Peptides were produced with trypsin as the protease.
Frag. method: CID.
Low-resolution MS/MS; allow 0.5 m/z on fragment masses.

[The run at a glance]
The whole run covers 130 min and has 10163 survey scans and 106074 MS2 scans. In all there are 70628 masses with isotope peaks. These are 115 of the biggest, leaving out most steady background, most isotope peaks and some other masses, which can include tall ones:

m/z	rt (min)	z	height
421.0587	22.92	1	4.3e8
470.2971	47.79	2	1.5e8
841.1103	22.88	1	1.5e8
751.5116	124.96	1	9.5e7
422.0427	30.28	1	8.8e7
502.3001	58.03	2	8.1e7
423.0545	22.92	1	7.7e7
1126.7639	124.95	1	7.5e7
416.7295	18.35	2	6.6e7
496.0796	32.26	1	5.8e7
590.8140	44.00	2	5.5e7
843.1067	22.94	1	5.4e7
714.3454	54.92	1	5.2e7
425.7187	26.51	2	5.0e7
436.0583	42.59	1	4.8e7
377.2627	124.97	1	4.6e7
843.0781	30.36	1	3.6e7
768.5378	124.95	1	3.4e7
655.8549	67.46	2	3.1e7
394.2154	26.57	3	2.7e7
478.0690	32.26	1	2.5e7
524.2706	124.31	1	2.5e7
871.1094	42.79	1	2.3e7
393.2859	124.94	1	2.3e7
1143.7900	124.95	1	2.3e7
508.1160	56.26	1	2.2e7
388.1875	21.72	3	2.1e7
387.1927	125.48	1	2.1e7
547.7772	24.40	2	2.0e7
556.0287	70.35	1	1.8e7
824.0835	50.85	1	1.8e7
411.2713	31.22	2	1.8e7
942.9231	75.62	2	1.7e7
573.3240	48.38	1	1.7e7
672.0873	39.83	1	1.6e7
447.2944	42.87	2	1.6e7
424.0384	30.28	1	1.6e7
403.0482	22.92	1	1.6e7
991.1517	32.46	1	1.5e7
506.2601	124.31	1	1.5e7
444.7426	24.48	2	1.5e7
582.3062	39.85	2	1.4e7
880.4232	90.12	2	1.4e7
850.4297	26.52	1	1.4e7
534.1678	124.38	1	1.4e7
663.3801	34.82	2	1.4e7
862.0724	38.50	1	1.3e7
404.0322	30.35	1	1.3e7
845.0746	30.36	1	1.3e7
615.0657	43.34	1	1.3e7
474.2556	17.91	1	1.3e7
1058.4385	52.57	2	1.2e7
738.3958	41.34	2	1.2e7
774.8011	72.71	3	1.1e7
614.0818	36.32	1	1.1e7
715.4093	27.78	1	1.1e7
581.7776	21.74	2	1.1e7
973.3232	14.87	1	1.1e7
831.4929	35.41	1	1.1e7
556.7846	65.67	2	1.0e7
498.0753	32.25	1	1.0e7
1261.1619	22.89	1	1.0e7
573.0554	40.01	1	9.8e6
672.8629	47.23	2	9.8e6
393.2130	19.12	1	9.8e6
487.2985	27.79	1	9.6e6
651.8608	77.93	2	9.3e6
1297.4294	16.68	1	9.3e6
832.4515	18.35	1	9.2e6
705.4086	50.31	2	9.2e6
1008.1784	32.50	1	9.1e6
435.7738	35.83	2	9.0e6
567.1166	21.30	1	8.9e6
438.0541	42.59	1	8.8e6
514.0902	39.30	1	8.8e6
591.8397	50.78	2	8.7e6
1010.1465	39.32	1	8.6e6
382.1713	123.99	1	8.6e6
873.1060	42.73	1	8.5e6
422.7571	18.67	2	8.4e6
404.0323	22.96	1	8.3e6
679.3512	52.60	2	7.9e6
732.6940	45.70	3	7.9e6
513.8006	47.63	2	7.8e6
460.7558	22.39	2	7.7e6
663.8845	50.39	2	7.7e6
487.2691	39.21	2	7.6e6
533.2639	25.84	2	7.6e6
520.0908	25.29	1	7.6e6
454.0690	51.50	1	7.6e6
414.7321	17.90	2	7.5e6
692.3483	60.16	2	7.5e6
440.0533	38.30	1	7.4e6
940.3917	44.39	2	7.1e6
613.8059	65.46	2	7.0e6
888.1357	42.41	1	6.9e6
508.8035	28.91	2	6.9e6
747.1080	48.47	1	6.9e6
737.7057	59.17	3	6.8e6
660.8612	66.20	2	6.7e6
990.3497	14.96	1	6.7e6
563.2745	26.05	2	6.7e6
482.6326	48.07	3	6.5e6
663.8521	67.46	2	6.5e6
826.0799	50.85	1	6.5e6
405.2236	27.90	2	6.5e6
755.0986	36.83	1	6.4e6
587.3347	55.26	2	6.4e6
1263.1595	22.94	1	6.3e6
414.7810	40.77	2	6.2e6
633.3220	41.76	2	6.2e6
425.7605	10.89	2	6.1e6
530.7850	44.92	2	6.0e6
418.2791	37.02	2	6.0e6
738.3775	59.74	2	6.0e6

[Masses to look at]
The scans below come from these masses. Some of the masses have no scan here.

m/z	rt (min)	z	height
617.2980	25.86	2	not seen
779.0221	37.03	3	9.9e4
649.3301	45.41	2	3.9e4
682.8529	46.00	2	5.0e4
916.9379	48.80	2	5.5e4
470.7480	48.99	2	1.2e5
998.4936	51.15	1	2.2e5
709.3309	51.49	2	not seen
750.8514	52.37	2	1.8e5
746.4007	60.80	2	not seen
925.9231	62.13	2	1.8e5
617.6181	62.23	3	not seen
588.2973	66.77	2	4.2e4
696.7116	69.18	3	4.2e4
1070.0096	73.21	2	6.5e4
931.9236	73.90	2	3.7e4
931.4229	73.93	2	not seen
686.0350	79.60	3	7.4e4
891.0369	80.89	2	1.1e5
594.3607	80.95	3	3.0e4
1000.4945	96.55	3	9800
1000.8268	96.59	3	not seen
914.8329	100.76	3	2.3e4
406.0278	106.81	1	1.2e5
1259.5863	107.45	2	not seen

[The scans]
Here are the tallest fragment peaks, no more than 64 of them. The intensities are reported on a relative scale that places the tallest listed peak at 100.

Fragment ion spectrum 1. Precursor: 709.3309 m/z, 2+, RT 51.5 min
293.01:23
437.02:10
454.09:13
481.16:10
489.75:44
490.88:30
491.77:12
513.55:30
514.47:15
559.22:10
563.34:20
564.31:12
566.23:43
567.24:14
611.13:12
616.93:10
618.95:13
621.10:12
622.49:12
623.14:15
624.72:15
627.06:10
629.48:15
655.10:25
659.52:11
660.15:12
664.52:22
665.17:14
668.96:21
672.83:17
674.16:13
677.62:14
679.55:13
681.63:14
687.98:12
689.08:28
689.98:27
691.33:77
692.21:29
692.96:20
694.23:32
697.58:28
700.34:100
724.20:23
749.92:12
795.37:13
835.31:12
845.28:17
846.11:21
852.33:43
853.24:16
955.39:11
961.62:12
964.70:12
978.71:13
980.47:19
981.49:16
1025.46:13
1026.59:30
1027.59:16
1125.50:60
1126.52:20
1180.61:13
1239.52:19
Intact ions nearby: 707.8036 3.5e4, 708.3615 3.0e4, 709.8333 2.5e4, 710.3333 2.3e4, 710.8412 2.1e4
Likeliest peptide: LAGPNIQTC(+57.02)GINC(+57.02), probability 0.99
Marked peaks: 293.01 y2, 623.14 y5, 724.20 y6, 852.33 y7, 566.23 b6, 694.23 b7, 795.37 b8, 955.39 b9, 1125.50 b11, 1239.52 b12, 700.34 precursor-H2O²⁺, 567.24 b6+i, 853.24 y7+i, 1126.52 b11+i

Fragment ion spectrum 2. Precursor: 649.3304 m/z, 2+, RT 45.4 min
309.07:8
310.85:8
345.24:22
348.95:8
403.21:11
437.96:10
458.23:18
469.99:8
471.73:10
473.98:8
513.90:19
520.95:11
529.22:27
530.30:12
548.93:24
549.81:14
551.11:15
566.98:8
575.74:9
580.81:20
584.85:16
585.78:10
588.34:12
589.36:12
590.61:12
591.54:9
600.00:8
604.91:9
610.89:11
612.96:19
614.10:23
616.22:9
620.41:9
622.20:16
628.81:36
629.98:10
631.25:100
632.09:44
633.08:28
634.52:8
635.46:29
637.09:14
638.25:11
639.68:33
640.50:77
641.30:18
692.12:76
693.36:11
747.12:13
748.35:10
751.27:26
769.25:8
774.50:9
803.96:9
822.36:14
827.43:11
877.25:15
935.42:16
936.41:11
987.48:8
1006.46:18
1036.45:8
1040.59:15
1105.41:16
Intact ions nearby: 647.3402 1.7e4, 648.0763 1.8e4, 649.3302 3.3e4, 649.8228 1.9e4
Likeliest peptide: EQYGQYALAVR, probability 0.98
Marked peaks: 345.24 y3, 458.23 y4, 529.22 y5, 692.12 y6, 877.25 y8, 1040.59 y9, 520.95 y9²⁺, 584.85 y10²⁺, 769.25 b6, 751.27 b6-H2O, 935.42 b8-H2O, 1105.41 b10-H2O, 640.50 precursor-H2O²⁺, 530.30 y5+i, 936.41 b8-H2O+i

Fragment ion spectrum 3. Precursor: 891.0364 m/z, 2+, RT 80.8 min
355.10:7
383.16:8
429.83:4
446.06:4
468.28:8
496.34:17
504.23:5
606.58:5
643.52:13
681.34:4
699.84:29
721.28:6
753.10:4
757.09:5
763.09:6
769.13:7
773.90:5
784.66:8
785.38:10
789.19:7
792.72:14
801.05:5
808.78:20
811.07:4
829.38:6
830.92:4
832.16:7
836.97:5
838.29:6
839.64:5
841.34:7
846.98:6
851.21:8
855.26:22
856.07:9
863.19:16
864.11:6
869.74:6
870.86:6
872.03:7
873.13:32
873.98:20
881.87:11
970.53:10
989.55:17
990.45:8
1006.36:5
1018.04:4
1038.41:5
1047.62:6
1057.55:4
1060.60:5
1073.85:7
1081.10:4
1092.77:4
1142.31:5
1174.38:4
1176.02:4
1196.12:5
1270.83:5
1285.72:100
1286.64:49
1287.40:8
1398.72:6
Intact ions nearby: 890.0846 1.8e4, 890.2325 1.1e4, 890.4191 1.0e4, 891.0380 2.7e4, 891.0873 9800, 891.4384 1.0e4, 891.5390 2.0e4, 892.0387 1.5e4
Likeliest peptide: VLGIIPQAPVLFSGTIR, probability 0.85
Marked peaks: 989.55 y9, 1060.60 y10, 1285.72 y12, 643.52 y12²⁺, 1398.72 y13, 699.84 y13²⁺, 785.38 y15²⁺, 383.16 b4, 496.34 b5, 970.53 b10-H2O, 468.28 a5, 881.87 precursor-H2O²⁺, 990.45 y9+i, 1286.64 y12+i

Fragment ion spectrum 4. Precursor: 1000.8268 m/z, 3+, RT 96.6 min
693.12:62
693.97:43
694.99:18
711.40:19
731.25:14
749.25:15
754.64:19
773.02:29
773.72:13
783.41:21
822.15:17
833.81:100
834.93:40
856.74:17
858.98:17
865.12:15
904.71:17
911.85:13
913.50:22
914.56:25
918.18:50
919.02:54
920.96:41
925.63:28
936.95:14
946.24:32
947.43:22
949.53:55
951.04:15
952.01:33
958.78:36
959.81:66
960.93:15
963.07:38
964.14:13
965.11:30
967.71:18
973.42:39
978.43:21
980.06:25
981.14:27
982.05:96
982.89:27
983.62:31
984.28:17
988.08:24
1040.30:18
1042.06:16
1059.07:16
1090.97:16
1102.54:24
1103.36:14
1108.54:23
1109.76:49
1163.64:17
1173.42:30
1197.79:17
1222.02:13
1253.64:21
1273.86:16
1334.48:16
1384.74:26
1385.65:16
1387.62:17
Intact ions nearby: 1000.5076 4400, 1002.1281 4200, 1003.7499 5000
Likeliest peptide: DVDLLNITSMAC(+57.02)PALPLC(+57.02)PLAQTEAER as its M+2 isotope, probability 0.35
Marked peaks: 1384.74 y12, 693.12 y12²⁺, 833.81 y15²⁺, 1108.54 y20²⁺, 1222.02 y22²⁺, 783.41 b7, 1102.54 b10, 856.74 b16²⁺, 1197.79 b22²⁺, 1103.36 b10+i, 1385.65 y12+i

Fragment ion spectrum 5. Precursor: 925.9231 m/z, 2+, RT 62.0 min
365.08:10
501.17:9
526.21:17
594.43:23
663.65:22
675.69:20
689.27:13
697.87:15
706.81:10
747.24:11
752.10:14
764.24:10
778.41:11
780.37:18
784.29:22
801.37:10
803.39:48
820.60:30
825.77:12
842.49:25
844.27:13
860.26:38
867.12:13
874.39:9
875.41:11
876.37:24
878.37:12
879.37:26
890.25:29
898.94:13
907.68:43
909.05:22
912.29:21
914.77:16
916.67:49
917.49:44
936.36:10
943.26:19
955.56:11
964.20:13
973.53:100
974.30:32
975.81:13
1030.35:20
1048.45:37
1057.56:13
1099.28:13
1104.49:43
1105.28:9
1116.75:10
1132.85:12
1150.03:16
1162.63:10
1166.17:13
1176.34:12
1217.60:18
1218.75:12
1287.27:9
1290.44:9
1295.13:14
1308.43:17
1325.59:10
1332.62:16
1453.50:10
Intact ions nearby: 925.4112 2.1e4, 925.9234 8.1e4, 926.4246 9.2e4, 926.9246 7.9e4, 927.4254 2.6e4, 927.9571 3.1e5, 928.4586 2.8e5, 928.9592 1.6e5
Likeliest peptide: LASSC(+57.02)DIMGLNYYTSR, probability 0.99
Marked peaks: 526.21 y4, 689.27 y5, 803.39 y6, 973.53 y8, 1104.49 y9, 1217.60 y10, 1332.62 y11, 878.37 b8, 1048.45 b10, 1162.63 b11, 1325.59 b12, 501.17 b5-H2O, 747.24 b7 or y12²⁺, 916.67 precursor-H2O²⁺, 1218.75 y10+i

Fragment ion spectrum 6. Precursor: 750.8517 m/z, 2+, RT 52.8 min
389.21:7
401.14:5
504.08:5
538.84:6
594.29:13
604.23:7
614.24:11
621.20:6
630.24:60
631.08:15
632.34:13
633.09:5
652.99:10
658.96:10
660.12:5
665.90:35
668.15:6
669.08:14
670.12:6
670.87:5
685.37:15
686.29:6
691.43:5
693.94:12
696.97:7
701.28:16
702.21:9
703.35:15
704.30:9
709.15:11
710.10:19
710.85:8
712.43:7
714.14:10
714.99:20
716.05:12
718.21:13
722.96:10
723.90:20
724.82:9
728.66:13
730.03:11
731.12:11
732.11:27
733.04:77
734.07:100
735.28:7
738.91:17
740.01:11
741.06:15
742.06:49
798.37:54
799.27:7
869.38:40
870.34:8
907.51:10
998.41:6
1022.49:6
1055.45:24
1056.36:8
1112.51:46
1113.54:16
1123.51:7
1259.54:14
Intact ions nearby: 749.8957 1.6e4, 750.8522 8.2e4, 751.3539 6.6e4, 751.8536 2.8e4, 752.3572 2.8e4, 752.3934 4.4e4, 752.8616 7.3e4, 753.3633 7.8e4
Likeliest peptide: GLAFGGEAGFDTSSGK, probability 0.99
Marked peaks: 594.29 y6, 798.37 y8, 869.38 y9, 998.41 y10, 1055.45 y11, 1112.51 y12, 1259.54 y13, 630.24 y13²⁺, 665.90 y14²⁺, 389.21 b4, 632.34 b7, 703.35 b8, 907.51 b10, 1022.49 b11, 1123.51 b12, 614.24 b7-H2O, 685.37 b8-H2O, 604.23 a7, 742.06 precursor-H2O²⁺, 686.29 b8-H2O+i, 799.27 y8+i, 870.34 y9+i, 1056.36 y11+i, 1113.54 y12+i

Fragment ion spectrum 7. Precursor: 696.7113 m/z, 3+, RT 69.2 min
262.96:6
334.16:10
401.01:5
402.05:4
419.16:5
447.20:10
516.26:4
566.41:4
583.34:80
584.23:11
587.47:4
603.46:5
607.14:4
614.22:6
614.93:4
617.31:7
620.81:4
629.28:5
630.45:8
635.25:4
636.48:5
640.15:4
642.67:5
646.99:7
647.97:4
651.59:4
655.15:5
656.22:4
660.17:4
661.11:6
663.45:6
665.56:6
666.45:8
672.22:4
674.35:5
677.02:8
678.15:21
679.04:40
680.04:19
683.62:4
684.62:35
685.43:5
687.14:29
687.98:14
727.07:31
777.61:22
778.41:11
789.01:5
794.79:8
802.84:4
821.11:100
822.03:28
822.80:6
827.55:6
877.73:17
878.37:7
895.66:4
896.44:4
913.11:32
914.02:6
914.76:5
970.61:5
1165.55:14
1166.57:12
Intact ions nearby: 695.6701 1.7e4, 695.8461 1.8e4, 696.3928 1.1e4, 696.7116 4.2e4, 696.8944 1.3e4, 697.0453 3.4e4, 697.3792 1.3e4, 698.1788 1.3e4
Likeliest peptide: FDALSTPVNWGVSIVPEKK as its M+1 isotope, probability 0.99
Marked peaks: 678.15 y12²⁺, 727.07 y13²⁺, 777.61 y14²⁺, 821.11 y15²⁺, 877.73 y16²⁺, 913.11 y17²⁺, 970.61 y18²⁺, 262.96 b2, 334.16 b3, 447.20 b4, 566.41 b10²⁺, 583.34 y5-NH3, 516.26 b5-H2O, 617.31 b6-H2O, 584.23 y5-NH3+i

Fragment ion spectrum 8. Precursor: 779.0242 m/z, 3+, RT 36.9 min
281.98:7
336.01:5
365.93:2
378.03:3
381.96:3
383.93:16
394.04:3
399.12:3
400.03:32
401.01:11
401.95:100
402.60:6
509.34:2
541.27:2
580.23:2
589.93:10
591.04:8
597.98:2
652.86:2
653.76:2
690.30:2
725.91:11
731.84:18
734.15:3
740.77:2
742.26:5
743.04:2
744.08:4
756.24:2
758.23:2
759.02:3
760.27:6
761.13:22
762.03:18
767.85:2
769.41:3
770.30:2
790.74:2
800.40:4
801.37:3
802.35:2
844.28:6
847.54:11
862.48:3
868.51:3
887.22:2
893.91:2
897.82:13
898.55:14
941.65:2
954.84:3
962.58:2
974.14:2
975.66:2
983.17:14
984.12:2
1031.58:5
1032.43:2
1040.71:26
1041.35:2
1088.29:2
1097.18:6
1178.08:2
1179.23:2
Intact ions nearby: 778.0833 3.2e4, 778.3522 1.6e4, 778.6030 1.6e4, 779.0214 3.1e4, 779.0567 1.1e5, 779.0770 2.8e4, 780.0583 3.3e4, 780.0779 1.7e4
Likeliest peptide: AAIDGLTNTEDN(+0.98)DGKENGDASVK, probability 0.40; or AAIDGLTNTEDNDGKEN(+0.98)GDASVK, probability 0.30; or AAIDGLTN(+0.98)TEDNDGKENGDASVK, probability 0.10
Positional isomers that this scan does not fully resolve.
Marked peaks (top candidate): 690.30 y7, 847.54 y16²⁺, 897.82 y17²⁺, 983.17 y19²⁺, 1040.71 y20²⁺, 1097.18 y21²⁺, 731.84 y21³⁺, 759.02 b15²⁺, 725.91 y21-H2O³⁺

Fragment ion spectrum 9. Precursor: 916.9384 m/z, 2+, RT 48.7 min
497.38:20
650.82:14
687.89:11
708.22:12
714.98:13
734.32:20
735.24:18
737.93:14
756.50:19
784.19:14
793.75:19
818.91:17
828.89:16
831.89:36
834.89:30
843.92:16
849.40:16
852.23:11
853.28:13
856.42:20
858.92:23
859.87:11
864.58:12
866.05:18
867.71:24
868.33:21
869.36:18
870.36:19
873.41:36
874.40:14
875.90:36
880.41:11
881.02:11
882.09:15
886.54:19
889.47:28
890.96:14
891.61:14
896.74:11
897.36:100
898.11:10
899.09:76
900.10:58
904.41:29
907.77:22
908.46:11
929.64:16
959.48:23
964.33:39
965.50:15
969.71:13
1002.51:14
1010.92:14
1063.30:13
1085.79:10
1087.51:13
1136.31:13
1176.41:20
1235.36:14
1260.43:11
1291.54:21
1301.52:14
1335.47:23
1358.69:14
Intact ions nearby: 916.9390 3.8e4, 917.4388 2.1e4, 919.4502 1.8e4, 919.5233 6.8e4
Likeliest peptide: AVQDGADVIDC(+57.02)DVQVTK, probability 0.90
Marked peaks: 849.40 y7, 964.33 y8, 1176.41 y10, 1291.54 y11, 831.89 y15²⁺, 1358.69 b13, 852.23 b9-NH3, 907.77 precursor-H2O²⁺, 965.50 y8+i

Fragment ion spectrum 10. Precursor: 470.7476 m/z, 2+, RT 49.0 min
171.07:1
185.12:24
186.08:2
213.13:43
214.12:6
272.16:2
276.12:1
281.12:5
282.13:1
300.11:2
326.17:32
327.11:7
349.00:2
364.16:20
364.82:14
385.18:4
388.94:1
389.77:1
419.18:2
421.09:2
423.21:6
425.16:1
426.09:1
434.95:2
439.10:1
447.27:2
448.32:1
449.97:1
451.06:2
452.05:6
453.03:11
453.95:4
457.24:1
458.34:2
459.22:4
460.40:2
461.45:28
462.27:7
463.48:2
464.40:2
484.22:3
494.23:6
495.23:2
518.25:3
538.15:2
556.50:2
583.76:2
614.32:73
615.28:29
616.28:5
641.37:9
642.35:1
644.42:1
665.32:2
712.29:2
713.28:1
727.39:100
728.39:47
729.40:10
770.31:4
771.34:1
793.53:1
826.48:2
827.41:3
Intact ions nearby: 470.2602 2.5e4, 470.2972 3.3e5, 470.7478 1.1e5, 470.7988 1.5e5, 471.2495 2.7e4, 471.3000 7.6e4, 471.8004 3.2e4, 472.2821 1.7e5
Likeliest peptide: LGEFAFTR, probability 0.90
Marked peaks: 423.21 y3, 494.23 y4, 641.37 y5, 770.31 y6, 827.41 y7, 300.11 b3, 447.27 b4, 518.25 b5, 272.16 a3, 419.18 a4, 461.45 precursor-H2O²⁺, 495.23 y4+i, 642.35 y5+i, 771.34 y6+i

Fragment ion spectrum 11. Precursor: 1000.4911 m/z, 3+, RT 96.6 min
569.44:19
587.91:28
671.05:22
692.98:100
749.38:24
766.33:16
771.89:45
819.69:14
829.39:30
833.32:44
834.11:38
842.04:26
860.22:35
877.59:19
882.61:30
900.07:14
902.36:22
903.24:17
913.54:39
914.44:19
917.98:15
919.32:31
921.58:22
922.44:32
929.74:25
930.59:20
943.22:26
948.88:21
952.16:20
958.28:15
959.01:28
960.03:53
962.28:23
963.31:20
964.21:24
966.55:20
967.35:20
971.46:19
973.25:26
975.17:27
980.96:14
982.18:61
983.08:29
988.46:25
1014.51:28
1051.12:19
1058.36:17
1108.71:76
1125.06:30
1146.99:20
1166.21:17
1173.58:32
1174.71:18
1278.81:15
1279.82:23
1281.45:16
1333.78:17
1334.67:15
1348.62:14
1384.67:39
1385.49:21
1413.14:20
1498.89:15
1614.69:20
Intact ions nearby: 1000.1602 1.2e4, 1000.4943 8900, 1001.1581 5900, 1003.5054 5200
Likeliest peptide: DVDLLNITSMAC(+57.02)PALPLC(+57.02)PLAQTEAER as its M+1 isotope, probability 0.85
Marked peaks: 1384.67 y12, 692.98 y12²⁺, 749.38 y13²⁺, 833.32 y15²⁺, 913.54 y16²⁺, 948.88 y17²⁺, 1058.36 y19²⁺, 1108.71 y20²⁺, 1278.81 y23²⁺, 971.46 b9, 1173.58 b11, 1333.78 b12, 1614.69 b15, 1348.62 b25²⁺, 1413.14 b26²⁺, 766.33 b7-NH3, 1014.51 y9 or y18²⁺, 1334.67 b12+i, 1385.49 y12+i

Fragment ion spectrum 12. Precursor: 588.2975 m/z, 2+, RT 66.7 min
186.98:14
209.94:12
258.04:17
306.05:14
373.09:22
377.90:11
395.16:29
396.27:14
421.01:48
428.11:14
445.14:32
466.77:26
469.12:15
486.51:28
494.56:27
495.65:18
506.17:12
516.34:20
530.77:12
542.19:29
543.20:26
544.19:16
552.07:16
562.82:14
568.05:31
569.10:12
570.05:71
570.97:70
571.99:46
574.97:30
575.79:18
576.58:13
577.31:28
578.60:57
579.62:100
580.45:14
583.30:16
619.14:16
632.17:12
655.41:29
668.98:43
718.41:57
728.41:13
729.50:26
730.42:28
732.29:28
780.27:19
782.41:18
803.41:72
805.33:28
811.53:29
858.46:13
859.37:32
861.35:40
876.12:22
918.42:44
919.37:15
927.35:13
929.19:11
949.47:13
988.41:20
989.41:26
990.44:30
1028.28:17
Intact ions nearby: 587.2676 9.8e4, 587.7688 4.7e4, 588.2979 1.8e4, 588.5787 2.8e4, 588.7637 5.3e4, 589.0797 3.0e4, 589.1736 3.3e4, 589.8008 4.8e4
Likeliest peptide: WALDIC(+57.02)ELR, probability 0.90
Marked peaks: 577.31 y4, 805.33 y6, 918.42 y7, 989.41 y8, 258.04 b2, 579.62 precursor-H2O²⁺, 919.37 y7+i

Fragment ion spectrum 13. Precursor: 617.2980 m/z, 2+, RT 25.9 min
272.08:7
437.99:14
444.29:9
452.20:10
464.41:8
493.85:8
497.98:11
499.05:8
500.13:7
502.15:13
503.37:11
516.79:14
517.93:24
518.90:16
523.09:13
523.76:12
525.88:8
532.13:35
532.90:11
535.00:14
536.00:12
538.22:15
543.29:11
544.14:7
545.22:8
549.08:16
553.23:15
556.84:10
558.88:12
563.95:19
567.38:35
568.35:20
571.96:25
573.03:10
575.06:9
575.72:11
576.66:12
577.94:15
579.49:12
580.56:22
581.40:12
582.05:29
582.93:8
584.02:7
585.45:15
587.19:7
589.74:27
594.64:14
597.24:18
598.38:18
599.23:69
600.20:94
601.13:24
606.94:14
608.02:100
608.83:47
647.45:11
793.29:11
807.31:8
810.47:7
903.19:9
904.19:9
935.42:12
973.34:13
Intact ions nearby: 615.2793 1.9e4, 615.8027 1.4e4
Likeliest peptide: GLQQC(+57.02)DSLANK, probability 0.95
Marked peaks: 532.13 y5, 647.45 y6, 807.31 y7, 935.42 y8, 587.19 b5, 973.34 b9, 608.02 precursor-H2O²⁺

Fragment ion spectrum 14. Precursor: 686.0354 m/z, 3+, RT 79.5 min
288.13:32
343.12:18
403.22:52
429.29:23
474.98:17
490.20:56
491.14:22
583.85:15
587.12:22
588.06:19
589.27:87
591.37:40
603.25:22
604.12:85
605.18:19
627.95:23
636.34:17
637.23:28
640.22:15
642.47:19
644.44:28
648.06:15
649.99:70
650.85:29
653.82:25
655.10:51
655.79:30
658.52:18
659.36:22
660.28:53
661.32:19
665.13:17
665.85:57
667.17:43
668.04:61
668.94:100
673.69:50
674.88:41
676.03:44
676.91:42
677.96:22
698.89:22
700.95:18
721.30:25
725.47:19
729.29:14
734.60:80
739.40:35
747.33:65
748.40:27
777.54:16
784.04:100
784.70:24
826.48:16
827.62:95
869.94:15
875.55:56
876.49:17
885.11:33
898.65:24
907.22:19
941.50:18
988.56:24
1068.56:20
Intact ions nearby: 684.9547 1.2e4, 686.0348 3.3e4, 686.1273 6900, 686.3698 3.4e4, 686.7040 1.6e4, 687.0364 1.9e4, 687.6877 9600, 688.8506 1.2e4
Likeliest peptide: DKVPAEVVTEIQSAVSDLR, probability 0.99
Marked peaks: 288.13 y2, 403.22 y3, 490.20 y4, 589.27 y5, 660.28 y6, 747.33 y7, 875.55 y8, 988.56 y9, 659.36 y12²⁺, 907.22 y17²⁺, 343.12 b3, 640.22 b6, 739.40 b7, 1068.56 b10, 591.37 b11²⁺, 655.10 b12²⁺, 698.89 b13²⁺, 734.60 b14²⁺, 784.04 b15²⁺, 827.62 b16²⁺, 885.11 b17²⁺, 941.50 b18²⁺, 729.29 y7-H2O, 721.30 b7-H2O, 725.47 b14-H2O²⁺, 491.14 y4+i, 661.32 y6+i, 748.40 y7+i, 876.49 y8+i

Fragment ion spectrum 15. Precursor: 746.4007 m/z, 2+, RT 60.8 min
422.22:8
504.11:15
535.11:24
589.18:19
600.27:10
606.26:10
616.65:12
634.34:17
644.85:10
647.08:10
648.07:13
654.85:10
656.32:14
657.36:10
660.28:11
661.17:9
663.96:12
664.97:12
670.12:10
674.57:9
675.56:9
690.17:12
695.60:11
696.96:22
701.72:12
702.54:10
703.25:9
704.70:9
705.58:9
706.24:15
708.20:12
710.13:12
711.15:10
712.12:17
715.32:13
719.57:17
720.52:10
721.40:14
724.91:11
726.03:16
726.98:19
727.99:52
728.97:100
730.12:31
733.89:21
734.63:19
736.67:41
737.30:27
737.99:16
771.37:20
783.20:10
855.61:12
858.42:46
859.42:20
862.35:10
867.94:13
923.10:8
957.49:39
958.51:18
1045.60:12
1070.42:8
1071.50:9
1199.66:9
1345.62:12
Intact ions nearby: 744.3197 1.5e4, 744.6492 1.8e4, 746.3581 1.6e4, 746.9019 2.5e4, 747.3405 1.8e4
Likeliest peptide: YEEIVSDPLTVVK, probability 0.99
Marked peaks: 656.32 y6, 771.37 y7, 858.42 y8, 957.49 y9, 1199.66 y11, 600.27 y11²⁺, 664.97 y12²⁺, 422.22 b3, 535.11 b4, 634.34 b5, 721.40 b6, 1345.62 b12, 703.25 b6-H2O, 606.26 a5, 737.30 precursor-H2O²⁺, 859.42 y8+i, 958.51 y9+i

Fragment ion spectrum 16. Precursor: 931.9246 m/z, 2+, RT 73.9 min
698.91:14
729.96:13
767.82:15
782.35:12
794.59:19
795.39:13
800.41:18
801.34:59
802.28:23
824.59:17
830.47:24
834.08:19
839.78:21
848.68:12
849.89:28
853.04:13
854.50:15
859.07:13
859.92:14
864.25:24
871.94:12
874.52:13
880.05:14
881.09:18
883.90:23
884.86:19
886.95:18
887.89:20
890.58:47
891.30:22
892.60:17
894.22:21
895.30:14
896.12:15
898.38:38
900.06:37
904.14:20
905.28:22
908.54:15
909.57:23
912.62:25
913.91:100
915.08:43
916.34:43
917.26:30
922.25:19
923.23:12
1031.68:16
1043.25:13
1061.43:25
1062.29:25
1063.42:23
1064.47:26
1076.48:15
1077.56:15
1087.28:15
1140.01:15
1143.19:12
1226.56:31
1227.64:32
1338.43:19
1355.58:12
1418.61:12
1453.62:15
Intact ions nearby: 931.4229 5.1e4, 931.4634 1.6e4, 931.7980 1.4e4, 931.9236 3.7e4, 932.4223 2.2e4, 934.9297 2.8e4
Likeliest peptide: GFGFVQYFDPNDAADAK as its M+1 isotope, probability 0.70
Marked peaks: 801.34 y8, 916.34 y9, 1063.42 y10, 1226.56 y11, 1453.62 y13, 1061.43 b9, 782.35 b7-NH3, 802.28 y8+i, 917.26 y9+i

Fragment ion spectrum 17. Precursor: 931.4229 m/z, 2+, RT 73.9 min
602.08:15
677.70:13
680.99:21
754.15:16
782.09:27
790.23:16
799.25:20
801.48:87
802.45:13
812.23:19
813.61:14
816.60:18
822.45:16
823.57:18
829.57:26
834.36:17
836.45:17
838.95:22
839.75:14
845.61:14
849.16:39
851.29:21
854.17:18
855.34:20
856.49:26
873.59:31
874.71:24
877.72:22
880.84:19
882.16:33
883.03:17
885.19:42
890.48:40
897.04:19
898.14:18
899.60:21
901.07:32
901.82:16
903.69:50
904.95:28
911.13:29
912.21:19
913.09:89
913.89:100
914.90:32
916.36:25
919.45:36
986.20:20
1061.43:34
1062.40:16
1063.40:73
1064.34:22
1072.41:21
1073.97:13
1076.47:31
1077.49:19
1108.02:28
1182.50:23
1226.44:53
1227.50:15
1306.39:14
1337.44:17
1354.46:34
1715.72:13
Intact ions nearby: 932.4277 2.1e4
Likeliest peptide: GFGFVQYFDPNDAADAK, probability 0.90
Marked peaks: 801.48 y8, 916.36 y9, 1063.40 y10, 1226.44 y11, 1354.46 y12, 677.70 y12²⁺, 829.57 y15²⁺, 799.25 b7, 1061.43 b9, 1715.72 b16, 802.45 y8+i, 1062.40 b9+i, 1064.34 y10+i, 1227.50 y11+i

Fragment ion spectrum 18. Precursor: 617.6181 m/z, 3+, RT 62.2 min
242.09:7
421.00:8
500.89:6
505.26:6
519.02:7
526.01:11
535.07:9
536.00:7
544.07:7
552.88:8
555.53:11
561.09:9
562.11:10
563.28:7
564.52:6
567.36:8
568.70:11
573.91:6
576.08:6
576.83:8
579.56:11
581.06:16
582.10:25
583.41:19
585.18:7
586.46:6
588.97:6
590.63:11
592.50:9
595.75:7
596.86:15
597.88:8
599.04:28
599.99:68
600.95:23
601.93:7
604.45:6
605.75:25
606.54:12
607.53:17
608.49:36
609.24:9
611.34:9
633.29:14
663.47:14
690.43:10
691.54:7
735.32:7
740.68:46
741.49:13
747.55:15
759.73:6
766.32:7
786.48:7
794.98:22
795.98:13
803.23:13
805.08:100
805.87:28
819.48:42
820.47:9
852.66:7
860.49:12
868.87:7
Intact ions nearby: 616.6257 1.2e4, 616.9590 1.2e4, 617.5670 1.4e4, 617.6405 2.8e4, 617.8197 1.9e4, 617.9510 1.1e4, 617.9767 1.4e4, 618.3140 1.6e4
Likeliest peptide: LASSC(+57.02)DIMGLNYYTSR, probability 0.90
Marked peaks: 803.23 y6, 552.88 y9²⁺, 582.10 b11²⁺, 663.47 b12²⁺

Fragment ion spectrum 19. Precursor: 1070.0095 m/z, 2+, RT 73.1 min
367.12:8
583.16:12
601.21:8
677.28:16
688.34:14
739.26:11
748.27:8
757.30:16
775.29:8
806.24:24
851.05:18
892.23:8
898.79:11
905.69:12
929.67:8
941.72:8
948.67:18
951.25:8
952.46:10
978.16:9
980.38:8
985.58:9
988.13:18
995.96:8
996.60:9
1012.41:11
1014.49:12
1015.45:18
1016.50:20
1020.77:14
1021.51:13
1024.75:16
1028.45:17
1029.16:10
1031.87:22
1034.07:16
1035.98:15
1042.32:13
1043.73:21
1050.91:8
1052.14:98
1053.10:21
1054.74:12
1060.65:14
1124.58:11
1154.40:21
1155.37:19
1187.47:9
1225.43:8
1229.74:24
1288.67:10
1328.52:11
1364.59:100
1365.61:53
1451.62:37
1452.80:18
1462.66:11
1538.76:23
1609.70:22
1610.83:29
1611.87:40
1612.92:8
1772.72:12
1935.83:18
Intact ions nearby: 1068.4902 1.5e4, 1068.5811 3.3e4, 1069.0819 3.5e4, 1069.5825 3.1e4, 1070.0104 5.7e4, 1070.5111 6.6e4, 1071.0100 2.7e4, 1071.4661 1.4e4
Likeliest peptide: DVDSLASSPITTTSSYFYGK, probability 0.99
Marked peaks: 367.12 y3, 677.28 y5, 952.46 y8, 1154.40 y10, 1364.59 y12, 1451.62 y13, 1538.76 y14, 1609.70 y15, 1012.41 y19²⁺, 601.21 b6, 688.34 b7, 775.29 b8, 1187.47 b12, 1288.67 b13, 1462.66 b15, 1772.72 b17, 1935.83 b18, 583.16 b6-H2O, 757.30 b8-H2O, 1155.37 y10+i, 1365.61 y12+i, 1452.80 y13+i

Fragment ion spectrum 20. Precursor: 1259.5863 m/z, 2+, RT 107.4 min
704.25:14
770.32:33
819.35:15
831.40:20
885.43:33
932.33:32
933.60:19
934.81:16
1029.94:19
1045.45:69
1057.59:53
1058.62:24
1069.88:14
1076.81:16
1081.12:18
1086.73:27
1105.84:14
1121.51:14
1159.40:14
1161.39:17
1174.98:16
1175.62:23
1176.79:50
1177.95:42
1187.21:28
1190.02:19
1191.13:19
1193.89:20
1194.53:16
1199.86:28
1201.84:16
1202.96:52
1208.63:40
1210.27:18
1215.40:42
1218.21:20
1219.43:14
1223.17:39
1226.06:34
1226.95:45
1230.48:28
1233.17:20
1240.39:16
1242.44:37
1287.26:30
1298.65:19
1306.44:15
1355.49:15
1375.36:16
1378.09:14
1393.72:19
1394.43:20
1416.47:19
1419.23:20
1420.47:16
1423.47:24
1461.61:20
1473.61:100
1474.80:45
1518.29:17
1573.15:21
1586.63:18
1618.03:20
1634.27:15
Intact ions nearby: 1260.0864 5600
Likeliest peptide: (+42.01)-ATMNPFDLLGDDEGDDPTQLLAK, probability 0.99
Marked peaks: 770.32 y7, 885.43 y8, 1057.59 y10, 1416.47 y13, 1473.61 y14, 1586.63 y15, 1029.94 y19²⁺, 1202.96 y22²⁺, 704.25 b6, 819.35 b7, 932.33 b8, 1045.45 b9, 1461.61 b13, 1058.62 y10+i, 1474.80 y14+i

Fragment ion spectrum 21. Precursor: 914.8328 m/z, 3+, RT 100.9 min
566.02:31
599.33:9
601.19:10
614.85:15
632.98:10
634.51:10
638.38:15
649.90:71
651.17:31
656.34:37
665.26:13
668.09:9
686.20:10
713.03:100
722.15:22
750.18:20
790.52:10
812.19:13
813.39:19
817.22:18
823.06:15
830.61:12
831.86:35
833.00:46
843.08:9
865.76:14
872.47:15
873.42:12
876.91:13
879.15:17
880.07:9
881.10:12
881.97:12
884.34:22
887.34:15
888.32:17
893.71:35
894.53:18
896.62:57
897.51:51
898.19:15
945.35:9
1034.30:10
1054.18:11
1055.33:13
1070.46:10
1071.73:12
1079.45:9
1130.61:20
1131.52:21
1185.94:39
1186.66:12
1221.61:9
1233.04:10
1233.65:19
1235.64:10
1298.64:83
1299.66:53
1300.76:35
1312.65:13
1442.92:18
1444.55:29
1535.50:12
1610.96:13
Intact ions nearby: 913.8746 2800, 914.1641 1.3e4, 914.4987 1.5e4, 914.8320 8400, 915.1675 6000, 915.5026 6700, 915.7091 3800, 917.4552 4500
Likeliest peptide: DALAPASQDLVFTLPAPSFTVPELLK as its M+2 isotope, probability 0.90
Marked peaks: 599.33 y5, 1130.61 y10, 566.02 y10²⁺, 1298.64 y12, 649.90 y12²⁺, 830.61 y15²⁺, 1185.94 y22²⁺, 1221.61 y23²⁺, 665.26 b13²⁺, 1442.92 b14, 722.15 b14²⁺, 1610.96 b16, 898.19 b18²⁺, 1071.73 b21²⁺, 656.34 b13-H2O²⁺, 713.03 b14-H2O²⁺, 1299.66 y12+i

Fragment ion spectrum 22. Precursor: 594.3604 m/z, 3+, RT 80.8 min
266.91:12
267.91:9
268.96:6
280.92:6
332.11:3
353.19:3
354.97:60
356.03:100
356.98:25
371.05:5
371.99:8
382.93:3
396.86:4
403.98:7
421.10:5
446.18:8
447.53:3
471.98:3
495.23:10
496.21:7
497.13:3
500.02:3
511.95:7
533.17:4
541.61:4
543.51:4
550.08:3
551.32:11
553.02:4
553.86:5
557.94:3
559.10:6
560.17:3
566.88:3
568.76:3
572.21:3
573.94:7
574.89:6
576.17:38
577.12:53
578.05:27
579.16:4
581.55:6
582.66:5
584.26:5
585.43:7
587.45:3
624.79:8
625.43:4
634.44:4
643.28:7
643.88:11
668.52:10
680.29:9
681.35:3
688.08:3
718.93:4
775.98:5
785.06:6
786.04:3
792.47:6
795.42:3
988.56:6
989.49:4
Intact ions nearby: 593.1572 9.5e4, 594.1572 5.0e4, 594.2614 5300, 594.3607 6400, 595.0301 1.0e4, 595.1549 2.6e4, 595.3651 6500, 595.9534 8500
Likeliest peptide: VLGIIPQAPVLFSGTIR, probability 0.90
Marked peaks: 446.18 y4, 533.17 y5, 266.91 y5²⁺, 680.29 y6, 785.06 y15²⁺, 792.47 b8, 988.56 b10, 551.32 b11²⁺, 668.52 b13²⁺, 495.23 y9²⁺ or b10²⁺, 681.35 y6+i

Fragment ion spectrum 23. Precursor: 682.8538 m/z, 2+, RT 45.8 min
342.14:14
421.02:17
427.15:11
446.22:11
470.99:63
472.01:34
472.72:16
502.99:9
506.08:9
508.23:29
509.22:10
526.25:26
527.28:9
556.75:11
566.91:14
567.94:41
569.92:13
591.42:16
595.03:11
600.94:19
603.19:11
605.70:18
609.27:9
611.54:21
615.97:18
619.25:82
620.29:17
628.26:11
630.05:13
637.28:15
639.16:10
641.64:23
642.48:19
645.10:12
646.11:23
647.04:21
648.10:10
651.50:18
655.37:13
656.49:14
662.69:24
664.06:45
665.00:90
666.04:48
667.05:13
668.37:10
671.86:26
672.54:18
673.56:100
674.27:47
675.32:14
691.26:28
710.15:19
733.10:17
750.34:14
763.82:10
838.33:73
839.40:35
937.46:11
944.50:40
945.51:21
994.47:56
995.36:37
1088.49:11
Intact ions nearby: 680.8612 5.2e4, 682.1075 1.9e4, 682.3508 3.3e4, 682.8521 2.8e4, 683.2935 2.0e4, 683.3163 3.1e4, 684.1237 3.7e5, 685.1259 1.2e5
Likeliest peptide: AAGGLGVFANTETR as its M+1 isotope, probability 0.99
Marked peaks: 506.08 y4, 620.29 y5, 691.26 y6, 838.33 y7, 937.46 y8, 994.47 y9, 427.15 b6, 526.25 b7, 1088.49 b12, 603.19 y5-NH3, 508.23 b7-H2O, 655.37 b8-H2O, 342.14 a5, 673.56 precursor-H2O²⁺, 509.22 b7-H2O+i, 527.28 b7+i, 839.40 y7+i, 995.36 y9+i

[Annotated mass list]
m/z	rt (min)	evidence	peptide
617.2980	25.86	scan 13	GLQQC(+57.02)DSLANK
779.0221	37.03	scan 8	AAIDGLTNTEDN(+0.98)DGKENGDASVK (site uncertain)
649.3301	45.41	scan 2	EQYGQYALAVR
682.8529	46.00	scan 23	AAGGLGVFANTETR as its M+1 isotope
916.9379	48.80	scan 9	AVQDGADVIDC(+57.02)DVQVTK
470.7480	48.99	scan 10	LGEFAFTR
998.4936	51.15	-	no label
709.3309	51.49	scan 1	LAGPNIQTC(+57.02)GINC(+57.02)
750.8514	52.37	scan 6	GLAFGGEAGFDTSSGK
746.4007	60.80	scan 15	YEEIVSDPLTVVK
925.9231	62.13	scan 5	LASSC(+57.02)DIMGLNYYTSR
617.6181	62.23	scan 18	LASSC(+57.02)DIMGLNYYTSR
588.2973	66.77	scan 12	WALDIC(+57.02)ELR
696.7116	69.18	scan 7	FDALSTPVNWGVSIVPEKK as its M+1 isotope
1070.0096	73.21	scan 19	DVDSLASSPITTTSSYFYGK
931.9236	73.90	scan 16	GFGFVQYFDPNDAADAK as its M+1 isotope (uncertain)
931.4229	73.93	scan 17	GFGFVQYFDPNDAADAK
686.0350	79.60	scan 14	DKVPAEVVTEIQSAVSDLR
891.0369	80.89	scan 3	VLGIIPQAPVLFSGTIR
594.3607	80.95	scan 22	VLGIIPQAPVLFSGTIR
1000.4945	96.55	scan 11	DVDLLNITSMAC(+57.02)PALPLC(+57.02)PLAQTEAER as its M+1 isotope
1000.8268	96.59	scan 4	DVDLLNITSMAC(+57.02)PALPLC(+57.02)PLAQTEAER as its M+2 isotope (only a guess)
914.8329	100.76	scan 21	DALAPASQDLVFTLPAPSFTVPELLK as its M+2 isotope
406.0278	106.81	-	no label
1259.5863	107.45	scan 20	(+42.01)-ATMNPFDLLGDDEGDDPTQLLAK